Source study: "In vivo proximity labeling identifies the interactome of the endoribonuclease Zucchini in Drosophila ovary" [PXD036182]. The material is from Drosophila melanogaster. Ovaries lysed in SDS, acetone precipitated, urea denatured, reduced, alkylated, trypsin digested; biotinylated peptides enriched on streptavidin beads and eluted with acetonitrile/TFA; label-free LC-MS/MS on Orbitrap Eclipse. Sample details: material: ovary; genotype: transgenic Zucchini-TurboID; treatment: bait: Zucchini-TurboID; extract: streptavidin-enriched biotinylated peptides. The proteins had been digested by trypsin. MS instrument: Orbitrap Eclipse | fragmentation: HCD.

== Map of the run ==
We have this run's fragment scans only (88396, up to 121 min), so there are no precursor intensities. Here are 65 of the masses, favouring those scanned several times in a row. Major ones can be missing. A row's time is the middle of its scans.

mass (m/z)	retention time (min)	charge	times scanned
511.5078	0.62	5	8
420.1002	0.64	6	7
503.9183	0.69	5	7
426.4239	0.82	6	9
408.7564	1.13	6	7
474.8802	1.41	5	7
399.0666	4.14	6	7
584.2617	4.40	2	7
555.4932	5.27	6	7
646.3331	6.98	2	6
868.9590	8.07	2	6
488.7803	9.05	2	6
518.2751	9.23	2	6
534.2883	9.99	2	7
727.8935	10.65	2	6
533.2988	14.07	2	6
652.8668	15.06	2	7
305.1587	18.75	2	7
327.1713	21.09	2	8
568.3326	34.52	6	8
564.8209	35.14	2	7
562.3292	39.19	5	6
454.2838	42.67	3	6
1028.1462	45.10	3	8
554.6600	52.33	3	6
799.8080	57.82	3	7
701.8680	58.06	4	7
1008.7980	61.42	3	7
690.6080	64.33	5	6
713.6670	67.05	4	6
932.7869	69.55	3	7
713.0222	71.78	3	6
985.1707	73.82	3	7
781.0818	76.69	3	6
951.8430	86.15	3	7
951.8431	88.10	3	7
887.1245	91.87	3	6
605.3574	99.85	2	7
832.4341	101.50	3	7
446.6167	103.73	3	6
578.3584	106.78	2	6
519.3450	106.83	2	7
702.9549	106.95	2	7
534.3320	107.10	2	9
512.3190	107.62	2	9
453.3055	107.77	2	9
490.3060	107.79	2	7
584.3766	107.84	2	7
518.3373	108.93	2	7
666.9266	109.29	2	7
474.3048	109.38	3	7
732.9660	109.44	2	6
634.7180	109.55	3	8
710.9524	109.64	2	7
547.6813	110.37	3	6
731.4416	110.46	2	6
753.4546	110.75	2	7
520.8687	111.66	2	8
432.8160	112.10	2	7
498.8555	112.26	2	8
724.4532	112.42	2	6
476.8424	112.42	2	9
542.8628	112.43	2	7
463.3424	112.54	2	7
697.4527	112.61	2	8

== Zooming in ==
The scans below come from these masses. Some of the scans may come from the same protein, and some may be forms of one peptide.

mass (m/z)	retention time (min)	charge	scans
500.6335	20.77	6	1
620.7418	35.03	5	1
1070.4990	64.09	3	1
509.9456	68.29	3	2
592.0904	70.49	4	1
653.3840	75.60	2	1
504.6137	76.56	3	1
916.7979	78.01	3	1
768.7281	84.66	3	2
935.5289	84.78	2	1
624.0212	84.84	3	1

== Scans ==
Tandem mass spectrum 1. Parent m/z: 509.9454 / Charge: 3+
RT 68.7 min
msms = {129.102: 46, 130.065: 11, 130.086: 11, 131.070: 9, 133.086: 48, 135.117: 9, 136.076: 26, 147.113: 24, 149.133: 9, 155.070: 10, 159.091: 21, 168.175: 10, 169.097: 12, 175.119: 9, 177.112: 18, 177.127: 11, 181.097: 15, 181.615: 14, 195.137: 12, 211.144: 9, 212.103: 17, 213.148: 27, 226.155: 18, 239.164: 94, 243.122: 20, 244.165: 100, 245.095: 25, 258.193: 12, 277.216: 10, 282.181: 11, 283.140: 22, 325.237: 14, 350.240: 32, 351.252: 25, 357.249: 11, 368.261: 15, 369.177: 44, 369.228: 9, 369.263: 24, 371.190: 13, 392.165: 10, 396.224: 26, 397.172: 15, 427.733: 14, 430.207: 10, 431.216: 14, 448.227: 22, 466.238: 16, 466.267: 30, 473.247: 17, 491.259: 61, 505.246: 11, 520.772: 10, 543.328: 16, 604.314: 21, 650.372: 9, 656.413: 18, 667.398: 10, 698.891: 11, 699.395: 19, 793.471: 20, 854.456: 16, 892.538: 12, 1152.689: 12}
Assigned peaks: y1 +K at 147.11, y2 +P at 244.17, y3 +L at 357.25, y4 +W at 543.33, y5 +L at 656.41, y6 +H at 793.47, y7 +V at 892.54, y9 +FL at 1152.69, y10^2 +M(+15.99) at 650.37, y11^2 +P at 698.89, y11^3 at 466.27, y1-18 at 129.10, y1-17 at 130.09, y2-18 at 226.16, internal PM(+15.99)F at 392.17, internal PM(+15.99)FL at 505.25, internal PM(+15.99)FLV at 604.31, imm W at 159.09
Peptide: MPM(+15.99)FLVHLWLPK
Assignment confidence: good
Competing matches: M(+15.99)PMFLVHLWLPK [speculative]

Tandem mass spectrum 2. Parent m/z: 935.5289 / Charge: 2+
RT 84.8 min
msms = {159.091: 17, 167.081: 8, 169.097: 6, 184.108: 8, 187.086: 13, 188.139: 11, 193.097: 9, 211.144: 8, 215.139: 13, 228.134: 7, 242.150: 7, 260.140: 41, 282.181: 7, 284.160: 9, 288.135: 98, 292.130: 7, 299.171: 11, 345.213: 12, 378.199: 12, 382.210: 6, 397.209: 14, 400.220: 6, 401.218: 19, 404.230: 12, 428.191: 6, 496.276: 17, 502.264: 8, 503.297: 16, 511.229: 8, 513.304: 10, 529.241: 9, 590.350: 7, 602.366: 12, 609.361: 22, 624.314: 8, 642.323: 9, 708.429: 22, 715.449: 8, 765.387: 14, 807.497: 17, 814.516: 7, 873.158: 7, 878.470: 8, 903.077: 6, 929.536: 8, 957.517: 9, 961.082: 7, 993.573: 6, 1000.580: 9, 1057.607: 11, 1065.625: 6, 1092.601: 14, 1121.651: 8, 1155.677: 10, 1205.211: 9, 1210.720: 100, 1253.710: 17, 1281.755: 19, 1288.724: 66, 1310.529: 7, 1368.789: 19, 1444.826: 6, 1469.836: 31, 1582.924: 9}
Assigned peaks: y3 +WAK at 404.23, y4 +V at 503.30, y5 +V at 602.37, y6 +I at 715.45, y7 +V at 814.52, y8 +D at 929.54, y9 +A at 1000.58, y11 +PI at 1210.72, y12 +A at 1281.76, y13 +S at 1368.79, y14 +T at 1469.84, y15 +I at 1582.92, b2 +TW at 288.14, b3 +I at 401.22, b4 +T at 502.26, b6-18 at 642.32, a2 at 260.14, internal AP at 169.10, internal PI at 211.14, internal IT at 215.14, internal API at 282.18, internal PIAD at 397.21, internal PIADV at 496.28, internal PIADVI at 609.36, imm W at 159.09
Peptide: TWITSAPIADVIVVWAK
Assignment confidence: firm
Competing matches: none close
Likely co-fragmented peptide: GTGKWTAIAALQYGVPVTLIGEAVFSR, charge 3, m/z 935.85; its peaks: y7 at 765.39, y8 at 878.47, b10 at 957.52, y10 at 1092.60, y12 at 1288.72

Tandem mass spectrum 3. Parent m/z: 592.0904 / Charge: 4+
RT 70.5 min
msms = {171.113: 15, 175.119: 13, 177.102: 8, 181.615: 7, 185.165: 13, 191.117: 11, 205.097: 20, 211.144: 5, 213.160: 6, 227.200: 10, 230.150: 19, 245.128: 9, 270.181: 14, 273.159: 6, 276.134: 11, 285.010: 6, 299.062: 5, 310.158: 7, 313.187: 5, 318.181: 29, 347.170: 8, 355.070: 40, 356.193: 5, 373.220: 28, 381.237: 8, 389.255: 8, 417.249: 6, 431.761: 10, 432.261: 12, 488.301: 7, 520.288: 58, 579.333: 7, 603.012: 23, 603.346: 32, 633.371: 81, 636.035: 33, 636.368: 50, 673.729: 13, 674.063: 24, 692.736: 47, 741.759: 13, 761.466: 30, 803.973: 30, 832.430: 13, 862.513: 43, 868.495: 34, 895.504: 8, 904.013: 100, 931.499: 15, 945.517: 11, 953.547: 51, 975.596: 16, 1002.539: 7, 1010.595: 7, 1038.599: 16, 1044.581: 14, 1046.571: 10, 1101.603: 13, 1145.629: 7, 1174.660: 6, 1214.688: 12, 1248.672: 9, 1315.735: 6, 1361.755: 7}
Assigned peaks: y1 +R at 175.12, y3 +PT at 373.22, y4 +F at 520.29, y5 +L at 633.37, y6 +K at 761.47, y6^2 at 381.24, y7 +T at 862.51, y7^2 at 431.76, y8 +I at 975.60, y8^2 at 488.30, y14^2 at 803.97, y15^2 +E at 868.50, y15^3 at 579.33, y16^2 +A at 904.01, y16^3 at 603.01, y17^2 +V at 953.55, y17^3 at 636.04, y18^3 +L at 673.73, y19^2 +G at 1038.60, y19^3 at 692.74, y20^3 +F at 741.76, b4 at 347.17, y3-17 at 356.19, y16-17^2 at 895.50, internal GL at 171.11, internal FG-28 at 177.10, internal LV-28 at 185.17, internal FG at 205.10, internal LV at 213.16, internal TK at 230.15, internal FP at 245.13, internal GLV at 270.18, internal AFG at 276.13, internal FGL at 318.18, internal KLF at 389.26, internal FGLV at 417.25, y16^3 M+1 at 603.35, y17^3 M+1 at 636.37, y18^3 M+1 at 674.06
Peptide: AAFGLVAEGFRTAVITKLFPTR
Assignment confidence: firm
Competing matches: none close

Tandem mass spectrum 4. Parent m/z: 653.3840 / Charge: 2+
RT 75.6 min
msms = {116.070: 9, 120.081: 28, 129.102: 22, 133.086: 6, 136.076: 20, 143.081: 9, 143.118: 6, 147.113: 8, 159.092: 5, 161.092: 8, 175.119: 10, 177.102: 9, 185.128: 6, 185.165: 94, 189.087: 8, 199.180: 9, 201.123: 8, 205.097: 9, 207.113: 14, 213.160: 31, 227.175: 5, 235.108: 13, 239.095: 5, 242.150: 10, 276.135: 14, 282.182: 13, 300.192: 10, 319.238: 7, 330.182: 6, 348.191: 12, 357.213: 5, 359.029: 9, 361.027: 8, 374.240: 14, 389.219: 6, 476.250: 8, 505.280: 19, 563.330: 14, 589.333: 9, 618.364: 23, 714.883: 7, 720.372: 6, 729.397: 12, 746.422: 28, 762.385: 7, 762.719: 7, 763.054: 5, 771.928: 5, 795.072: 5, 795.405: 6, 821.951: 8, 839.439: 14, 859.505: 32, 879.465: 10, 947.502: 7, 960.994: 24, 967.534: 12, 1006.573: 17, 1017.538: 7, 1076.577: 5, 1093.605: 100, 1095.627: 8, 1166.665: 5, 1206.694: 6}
Assigned peaks: y1 +K at 147.11, y3 +NL at 374.24, y4 +M at 505.28, y5 +L at 618.36, y6 +Q at 746.42, y7 +L at 859.51, y8 +F at 1006.57, y9 +S at 1093.61, y10 +I at 1206.69, b2 +VI at 213.16, b3 +S at 300.19, y1-18 at 129.10, y3-17 at 357.21, y6-17 at 729.40, y9-17 at 1076.58, b3-18 at 282.18, a2 at 185.17, internal IS at 201.12, internal SF-28 at 207.11, internal SF at 235.11, internal LQ at 242.15, internal ISF-18 at 330.18, internal ISF at 348.19, internal FLQ at 389.22, internal SFLQ at 476.25, imm F at 120.08
Peptide: VISFLQLMNLK
Assignment confidence: firm
Competing matches: none close
Likely co-fragmented peptide: STGFALIYDTLDFAKKFEPKYR, charge 4, m/z 653.35; its peaks: y1 at 175.12, b2 at 189.09, y4 at 563.33, y6 at 839.44, y7 at 967.53, y8 at 1095.63, y9 at 1166.67

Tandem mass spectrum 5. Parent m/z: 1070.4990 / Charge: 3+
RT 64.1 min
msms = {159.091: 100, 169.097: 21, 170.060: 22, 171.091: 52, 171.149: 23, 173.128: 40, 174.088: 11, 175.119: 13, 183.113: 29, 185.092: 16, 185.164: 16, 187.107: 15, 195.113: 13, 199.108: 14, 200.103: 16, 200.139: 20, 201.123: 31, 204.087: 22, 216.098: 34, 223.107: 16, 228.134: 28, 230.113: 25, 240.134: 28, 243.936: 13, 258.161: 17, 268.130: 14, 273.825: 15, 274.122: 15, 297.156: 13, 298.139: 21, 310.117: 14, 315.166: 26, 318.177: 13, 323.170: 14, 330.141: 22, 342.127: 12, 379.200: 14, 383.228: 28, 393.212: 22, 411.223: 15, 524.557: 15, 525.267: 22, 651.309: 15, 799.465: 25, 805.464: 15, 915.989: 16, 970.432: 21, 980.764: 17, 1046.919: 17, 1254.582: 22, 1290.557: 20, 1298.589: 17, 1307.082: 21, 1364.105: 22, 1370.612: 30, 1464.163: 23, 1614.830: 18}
Assigned peaks: no ion series assigned
Peptide: unassigned

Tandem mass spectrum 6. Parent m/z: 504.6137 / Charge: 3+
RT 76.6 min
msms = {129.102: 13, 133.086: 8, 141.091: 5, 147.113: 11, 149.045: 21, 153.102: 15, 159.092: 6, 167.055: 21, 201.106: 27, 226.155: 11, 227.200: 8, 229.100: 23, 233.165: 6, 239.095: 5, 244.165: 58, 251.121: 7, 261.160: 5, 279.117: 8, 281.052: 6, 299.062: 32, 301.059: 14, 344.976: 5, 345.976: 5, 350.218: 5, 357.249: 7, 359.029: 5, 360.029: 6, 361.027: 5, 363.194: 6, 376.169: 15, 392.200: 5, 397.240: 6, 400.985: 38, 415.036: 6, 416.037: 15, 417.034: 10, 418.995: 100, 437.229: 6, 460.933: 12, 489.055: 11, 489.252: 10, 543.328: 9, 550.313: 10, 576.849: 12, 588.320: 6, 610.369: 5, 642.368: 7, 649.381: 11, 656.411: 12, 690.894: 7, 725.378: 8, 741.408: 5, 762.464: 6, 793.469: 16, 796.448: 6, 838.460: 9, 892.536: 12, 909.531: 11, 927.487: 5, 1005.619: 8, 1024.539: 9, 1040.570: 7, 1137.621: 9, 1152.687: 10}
Against scan 1, this peptide measures about 16.00 Da lighter. Shared peaks include that scan's y1, y2, y3, y4, y5, y6, y7 and y9. Moved by the same mass, divided by the ion's charge: that scan's y10^2 to 642.37, y11^2 to 690.89, y11^3 to 460.93.
Assigned peaks: y1 +K at 147.11, y2 +P at 244.17, y3 +L at 357.25, y4 +W at 543.33, y5 +L at 656.41, y6 +H at 793.47, y6^2 at 397.24, y7 +V at 892.54, y8 +L at 1005.62, y9 +F at 1152.69, y9^2 at 576.85, y10^2 +M at 642.37, y11^2 +P at 690.89, y11^3 at 460.93, b2 +MP at 229.10, y1-18 at 129.10, y2-18 at 226.16, a2 at 201.11, internal LVH at 350.22, internal PMF at 376.17, internal MFL at 392.20, internal HLW at 437.23, internal PMFL at 489.25, internal HLWL at 550.31, internal PMFLV at 588.32, internal PMFLVH at 725.38, imm W at 159.09
Peptide: MPMFLVHLWLPK
Assignment confidence: firm
Competing matches: none close

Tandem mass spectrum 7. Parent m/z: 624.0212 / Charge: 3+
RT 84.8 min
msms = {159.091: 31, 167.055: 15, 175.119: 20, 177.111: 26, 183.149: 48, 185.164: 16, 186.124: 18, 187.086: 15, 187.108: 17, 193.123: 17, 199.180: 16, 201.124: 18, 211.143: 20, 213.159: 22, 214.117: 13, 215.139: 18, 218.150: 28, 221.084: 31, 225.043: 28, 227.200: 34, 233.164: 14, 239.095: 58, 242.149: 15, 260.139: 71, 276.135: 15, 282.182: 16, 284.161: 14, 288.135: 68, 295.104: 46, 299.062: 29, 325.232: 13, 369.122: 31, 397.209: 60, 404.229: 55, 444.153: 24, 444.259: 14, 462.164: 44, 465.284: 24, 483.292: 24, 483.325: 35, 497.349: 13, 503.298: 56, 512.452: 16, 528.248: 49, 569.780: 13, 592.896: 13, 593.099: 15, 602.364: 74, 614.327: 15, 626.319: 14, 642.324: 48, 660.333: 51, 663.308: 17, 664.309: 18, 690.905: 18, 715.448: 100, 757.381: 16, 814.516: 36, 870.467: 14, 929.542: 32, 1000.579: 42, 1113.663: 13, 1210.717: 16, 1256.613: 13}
Same neutral mass as scan 2, at another charge and at about the same time. Recurring here: that scan's y3, y4, y5, y6, y7, y8, y9 and y11.
Assigned peaks: y2 +AK at 218.15, y3 +W at 404.23, y4 +V at 503.30, y5 +V at 602.36, y6 +I at 715.45, y7 +V at 814.52, y8 +D at 929.54, y9 +A at 1000.58, y10 +I at 1113.66, y11 +P at 1210.72, b2 +TW at 288.14, b6 at 660.33, b7 +P at 757.38, b8 +I at 870.47, y2-17 at 201.12, b6-18 at 642.32, a2 at 260.14, internal PI-28 at 183.15, internal VI-28 at 185.16, internal PI at 211.14, internal VI at 213.16, internal IT at 215.14, internal API at 282.18, internal PIAD at 397.21, imm W at 159.09
Peptide: TWITSAPIADVIVVWAK
Assignment confidence: firm
Competing matches: none close

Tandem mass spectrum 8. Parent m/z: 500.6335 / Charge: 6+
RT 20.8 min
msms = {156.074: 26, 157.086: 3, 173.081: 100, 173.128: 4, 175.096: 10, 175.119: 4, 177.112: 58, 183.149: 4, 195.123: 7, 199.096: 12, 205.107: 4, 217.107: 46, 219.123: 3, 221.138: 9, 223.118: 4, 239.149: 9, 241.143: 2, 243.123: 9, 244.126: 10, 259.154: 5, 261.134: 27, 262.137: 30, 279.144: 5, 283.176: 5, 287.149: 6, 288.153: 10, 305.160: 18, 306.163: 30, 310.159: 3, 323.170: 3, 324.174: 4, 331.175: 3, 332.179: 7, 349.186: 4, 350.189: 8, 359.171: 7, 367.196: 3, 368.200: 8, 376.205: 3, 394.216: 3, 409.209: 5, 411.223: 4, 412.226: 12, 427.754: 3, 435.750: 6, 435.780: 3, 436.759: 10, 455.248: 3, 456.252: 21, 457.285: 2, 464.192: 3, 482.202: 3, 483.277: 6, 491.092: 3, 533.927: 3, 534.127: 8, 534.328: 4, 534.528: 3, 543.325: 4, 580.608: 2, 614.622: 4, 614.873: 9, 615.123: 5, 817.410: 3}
Assigned peaks: no ion series assigned
Peptide: no confident match

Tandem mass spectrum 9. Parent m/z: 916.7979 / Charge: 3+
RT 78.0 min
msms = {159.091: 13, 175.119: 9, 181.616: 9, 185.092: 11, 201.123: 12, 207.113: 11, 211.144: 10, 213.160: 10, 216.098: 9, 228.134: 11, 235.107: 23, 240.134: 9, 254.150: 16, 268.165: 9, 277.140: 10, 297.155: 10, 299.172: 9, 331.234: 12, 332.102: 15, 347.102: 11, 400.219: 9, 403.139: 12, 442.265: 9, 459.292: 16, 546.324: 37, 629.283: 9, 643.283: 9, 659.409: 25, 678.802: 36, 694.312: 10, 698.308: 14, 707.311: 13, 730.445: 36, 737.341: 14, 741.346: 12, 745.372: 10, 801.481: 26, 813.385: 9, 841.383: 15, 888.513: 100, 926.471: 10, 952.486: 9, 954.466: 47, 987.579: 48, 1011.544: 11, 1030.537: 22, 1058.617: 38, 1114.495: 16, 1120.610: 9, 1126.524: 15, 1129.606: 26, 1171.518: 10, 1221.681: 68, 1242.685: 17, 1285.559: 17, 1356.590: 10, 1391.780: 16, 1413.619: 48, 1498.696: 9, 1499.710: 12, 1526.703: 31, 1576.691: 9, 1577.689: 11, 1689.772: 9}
Assigned peaks: y3 +ALK at 331.23, y4 +Q at 459.29, y5 +S at 546.32, y6 +I at 659.41, y7 +A at 730.45, y8 +A at 801.48, y9 +S at 888.51, y10 +V at 987.58, y11 +A at 1058.62, y12 +Y at 1221.68, y14 +GI at 1391.78, b6 at 694.31, b7 +F at 841.38, b8 +L at 954.47, b9 +C(+57.02) at 1114.50, b10 +G at 1171.52, b11 +N at 1285.56, b11^2 at 643.28, b12 +A at 1356.59, b12^2 at 678.80, b13 +G at 1413.62, b13^2 at 707.31, b14 +I at 1526.70, b15 +Y at 1689.77, y4-17 at 442.27, b13-18^2 at 698.31, a7 at 813.39, a8 at 926.47, internal IS at 201.12, internal SF-28 at 207.11, internal SQ at 216.10, internal SF at 235.11, internal C(+57.02)GN at 332.10, internal AISQ at 400.22, internal C(+57.02)GNA at 403.14
Peptide: SAERYSFLC(+57.02)GNAGIYAVSAAISQALK picked at isotope +1
Assignment confidence: firm
Competing matches: none close

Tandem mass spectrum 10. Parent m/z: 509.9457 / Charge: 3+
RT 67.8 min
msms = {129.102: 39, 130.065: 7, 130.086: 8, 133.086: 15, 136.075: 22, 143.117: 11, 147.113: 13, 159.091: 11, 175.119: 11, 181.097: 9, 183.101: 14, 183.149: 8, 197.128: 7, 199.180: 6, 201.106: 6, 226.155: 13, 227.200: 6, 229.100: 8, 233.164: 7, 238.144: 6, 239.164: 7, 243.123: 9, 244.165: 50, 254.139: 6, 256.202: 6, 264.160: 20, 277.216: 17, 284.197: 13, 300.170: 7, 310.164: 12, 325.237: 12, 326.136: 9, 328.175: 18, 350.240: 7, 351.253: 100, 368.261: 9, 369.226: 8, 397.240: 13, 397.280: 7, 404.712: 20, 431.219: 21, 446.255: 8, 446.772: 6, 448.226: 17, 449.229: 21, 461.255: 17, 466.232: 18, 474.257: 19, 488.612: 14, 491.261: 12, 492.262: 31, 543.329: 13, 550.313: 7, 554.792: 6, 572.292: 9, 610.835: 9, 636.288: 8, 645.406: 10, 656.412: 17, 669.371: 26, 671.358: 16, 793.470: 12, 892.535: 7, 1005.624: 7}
Same precursor as scan 1. The peaks in common include that scan's y1, y2, y4, y5, y6 and y7.
Assigned peaks: y1 +K at 147.11, y2 +P at 244.17, y4 +WL at 543.33, y5 +L at 656.41, y6 +H at 793.47, y6^2 at 397.24, y7 +V at 892.54, y7^2 at 446.77, y8 +L at 1005.62, b2 +MP at 229.10, b5 +M(+15.99)FL at 636.29, y1-18 at 129.10, y1-17 at 130.09, y2-18 at 226.16, b5-64 at 572.29, b6-64 at 671.36, a2 at 201.11, parent-64^3 at 488.61, imm W at 159.09
Peptide: MPM(+15.99)FLVHLWLPK
Assignment confidence: good
Competing matches: M(+15.99)PMFLVHLWLPK [speculative]

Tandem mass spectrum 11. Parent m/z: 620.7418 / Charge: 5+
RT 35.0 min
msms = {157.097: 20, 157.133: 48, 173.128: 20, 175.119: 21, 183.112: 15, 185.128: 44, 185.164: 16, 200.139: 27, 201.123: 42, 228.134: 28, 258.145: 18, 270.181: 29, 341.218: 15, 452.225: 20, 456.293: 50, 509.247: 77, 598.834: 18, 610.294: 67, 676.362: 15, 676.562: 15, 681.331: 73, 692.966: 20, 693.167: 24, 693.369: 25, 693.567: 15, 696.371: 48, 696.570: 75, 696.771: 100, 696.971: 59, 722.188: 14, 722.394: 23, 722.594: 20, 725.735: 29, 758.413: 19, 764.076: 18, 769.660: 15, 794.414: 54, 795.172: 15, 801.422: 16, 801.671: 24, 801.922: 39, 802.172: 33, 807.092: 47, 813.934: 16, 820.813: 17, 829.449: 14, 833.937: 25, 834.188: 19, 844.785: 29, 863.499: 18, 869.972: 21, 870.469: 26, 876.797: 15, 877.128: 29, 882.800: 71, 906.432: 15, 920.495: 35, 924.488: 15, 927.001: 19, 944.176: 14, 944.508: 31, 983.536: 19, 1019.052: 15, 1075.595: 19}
Assigned peaks: y1 +R at 175.12, y4 +GYG at 452.23, y5 +G at 509.25, y6 +T at 610.29, y7 +A at 681.33, y8 +I at 794.41, y20^3 at 725.74, y21^3 +D at 764.08, y22^3 +E at 807.09, y23^3 +L at 844.79, y24^3 +N at 882.80, y25^3 +L at 920.50, y26^3 +A at 944.18, b2 +GV at 157.10, b3 +L at 270.18, b4 +A at 341.22, y26^3 M+1 at 944.51
Peptide: GVLALNLEDGTLHRFRAKNTVIATGGYGR
Assignment confidence: firm
Competing matches: none close

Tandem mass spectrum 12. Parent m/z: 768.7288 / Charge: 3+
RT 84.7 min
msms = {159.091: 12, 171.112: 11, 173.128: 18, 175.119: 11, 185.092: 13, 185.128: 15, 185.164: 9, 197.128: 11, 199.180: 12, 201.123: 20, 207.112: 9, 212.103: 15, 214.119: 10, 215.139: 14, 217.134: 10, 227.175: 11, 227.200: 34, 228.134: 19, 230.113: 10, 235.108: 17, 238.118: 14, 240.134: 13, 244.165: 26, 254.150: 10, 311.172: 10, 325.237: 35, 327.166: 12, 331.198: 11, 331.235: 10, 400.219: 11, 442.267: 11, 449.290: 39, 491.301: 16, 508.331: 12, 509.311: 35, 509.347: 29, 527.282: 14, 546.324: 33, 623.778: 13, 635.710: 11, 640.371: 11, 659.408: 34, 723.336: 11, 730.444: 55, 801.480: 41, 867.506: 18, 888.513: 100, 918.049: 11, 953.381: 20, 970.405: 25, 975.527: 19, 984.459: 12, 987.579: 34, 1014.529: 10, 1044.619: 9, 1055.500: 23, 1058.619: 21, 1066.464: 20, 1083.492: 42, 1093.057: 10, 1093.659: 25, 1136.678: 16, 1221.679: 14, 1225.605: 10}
Assigned peaks: y3 +ALK at 331.24, y5 +SQ at 546.32, y6 +I at 659.41, y7 +A at 730.44, y8 +A at 801.48, y9 +S at 888.51, y10 +V at 987.58, y11 +A at 1058.62, y12 +Y at 1221.68, b9 at 970.41, b10 +I at 1083.49, y4-17 at 442.27, b9-17 at 953.38, b10-17 at 1066.46, a10 at 1055.50, internal SAA-18 at 212.10, internal SAA at 230.11, internal AISQ at 400.22
Peptide: YSFLC(+57.02)GNAGIYAVSAAISQALK
Assignment confidence: good
Competing matches: none close

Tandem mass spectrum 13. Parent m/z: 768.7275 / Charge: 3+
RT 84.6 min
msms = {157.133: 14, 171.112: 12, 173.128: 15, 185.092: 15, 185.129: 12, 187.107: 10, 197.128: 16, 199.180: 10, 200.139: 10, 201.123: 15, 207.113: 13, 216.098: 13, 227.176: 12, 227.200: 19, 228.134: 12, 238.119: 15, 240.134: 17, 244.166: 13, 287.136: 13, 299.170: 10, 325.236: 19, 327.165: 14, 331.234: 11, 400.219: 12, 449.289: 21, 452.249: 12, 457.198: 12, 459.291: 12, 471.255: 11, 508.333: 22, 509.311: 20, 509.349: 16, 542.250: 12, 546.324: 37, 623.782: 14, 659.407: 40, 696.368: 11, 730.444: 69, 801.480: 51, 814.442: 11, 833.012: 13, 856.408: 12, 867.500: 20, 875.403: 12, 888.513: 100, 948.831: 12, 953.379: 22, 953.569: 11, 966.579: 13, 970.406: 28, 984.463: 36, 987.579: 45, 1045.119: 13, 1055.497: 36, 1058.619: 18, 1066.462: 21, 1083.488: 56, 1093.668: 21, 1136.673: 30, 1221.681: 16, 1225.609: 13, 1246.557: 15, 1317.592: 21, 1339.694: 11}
Same precursor as scan 12 and at about the same time. Shared peaks include that scan's y5, y6, y7, y8, y9, y10, y11 and y12.
Assigned peaks: y3 +ALK at 331.23, y4 +Q at 459.29, y5 +S at 546.32, y6 +I at 659.41, y7 +A at 730.44, y8 +A at 801.48, y9 +S at 888.51, y10 +V at 987.58, y11 +A at 1058.62, y12 +Y at 1221.68, b9 at 970.41, b10 +I at 1083.49, b11 +Y at 1246.56, b12 +A at 1317.59, b9-17 at 953.38, b10-17 at 1066.46, a10 at 1055.50, internal AI-28 at 157.13, internal GI at 171.11, internal IS-28 at 173.13, internal AI at 185.13, internal VS at 187.11, internal IS at 201.12, internal SQ at 216.10, internal SQA at 287.14, internal AISQ at 400.22
Peptide: YSFLC(+57.02)GNAGIYAVSAAISQALK
Assignment confidence: firm
Competing matches: none close

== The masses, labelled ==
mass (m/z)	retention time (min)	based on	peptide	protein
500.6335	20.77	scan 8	unknown	-
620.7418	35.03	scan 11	GVLALNLEDGTLHRFRAKNTVIATGGYGR	SdhA
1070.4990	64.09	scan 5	unknown	-
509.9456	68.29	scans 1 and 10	MPM(+15.99)FLVHLWLPK (site uncertain)	mt:ND4
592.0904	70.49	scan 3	AAFGLVAEGFRTAVITKLFPTR	SdhA
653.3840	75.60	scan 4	VISFLQLMNLK	mt:ND4
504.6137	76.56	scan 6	MPMFLVHLWLPK	mt:ND4
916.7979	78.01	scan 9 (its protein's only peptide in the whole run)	SAERYSFLC(+57.02)GNAGIYAVSAAISQALK picked at isotope +1	CG2061 (rests on one peptide)
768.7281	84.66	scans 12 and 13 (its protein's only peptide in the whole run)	YSFLC(+57.02)GNAGIYAVSAAISQALK	CG2061 (rests on one peptide)
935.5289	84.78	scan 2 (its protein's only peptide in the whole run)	TWITSAPIADVIVVWAK	glutaryl-CoA dehydrogenase (ETF) (Q9VMC6) (rests on one peptide)
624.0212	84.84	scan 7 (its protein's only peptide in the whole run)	TWITSAPIADVIVVWAK	glutaryl-CoA dehydrogenase (ETF) (Q9VMC6) (rests on one peptide)

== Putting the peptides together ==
- Scans 1, 4, 6 and 10: 2 peptides of NADH-ubiquinone oxidoreductase chain 4 (mt:ND4, P18931). These scans cover residues 195-206 and 234-244 of its 446 residues.
- Scans 3 and 11: 2 peptides of Succinate dehydrogenase [ubiquinone] flavoprotein subunit, mitochondrial (SdhA, Q94523). These scans cover residues 73-94 and 230-258 of its 661 residues.
- Scans 9, 12 and 13: 2 peptides of LanC-like protein 3 homolog (CG2061, Q9Y0Y7). These scans cover residues 104-129 of its 419 residues.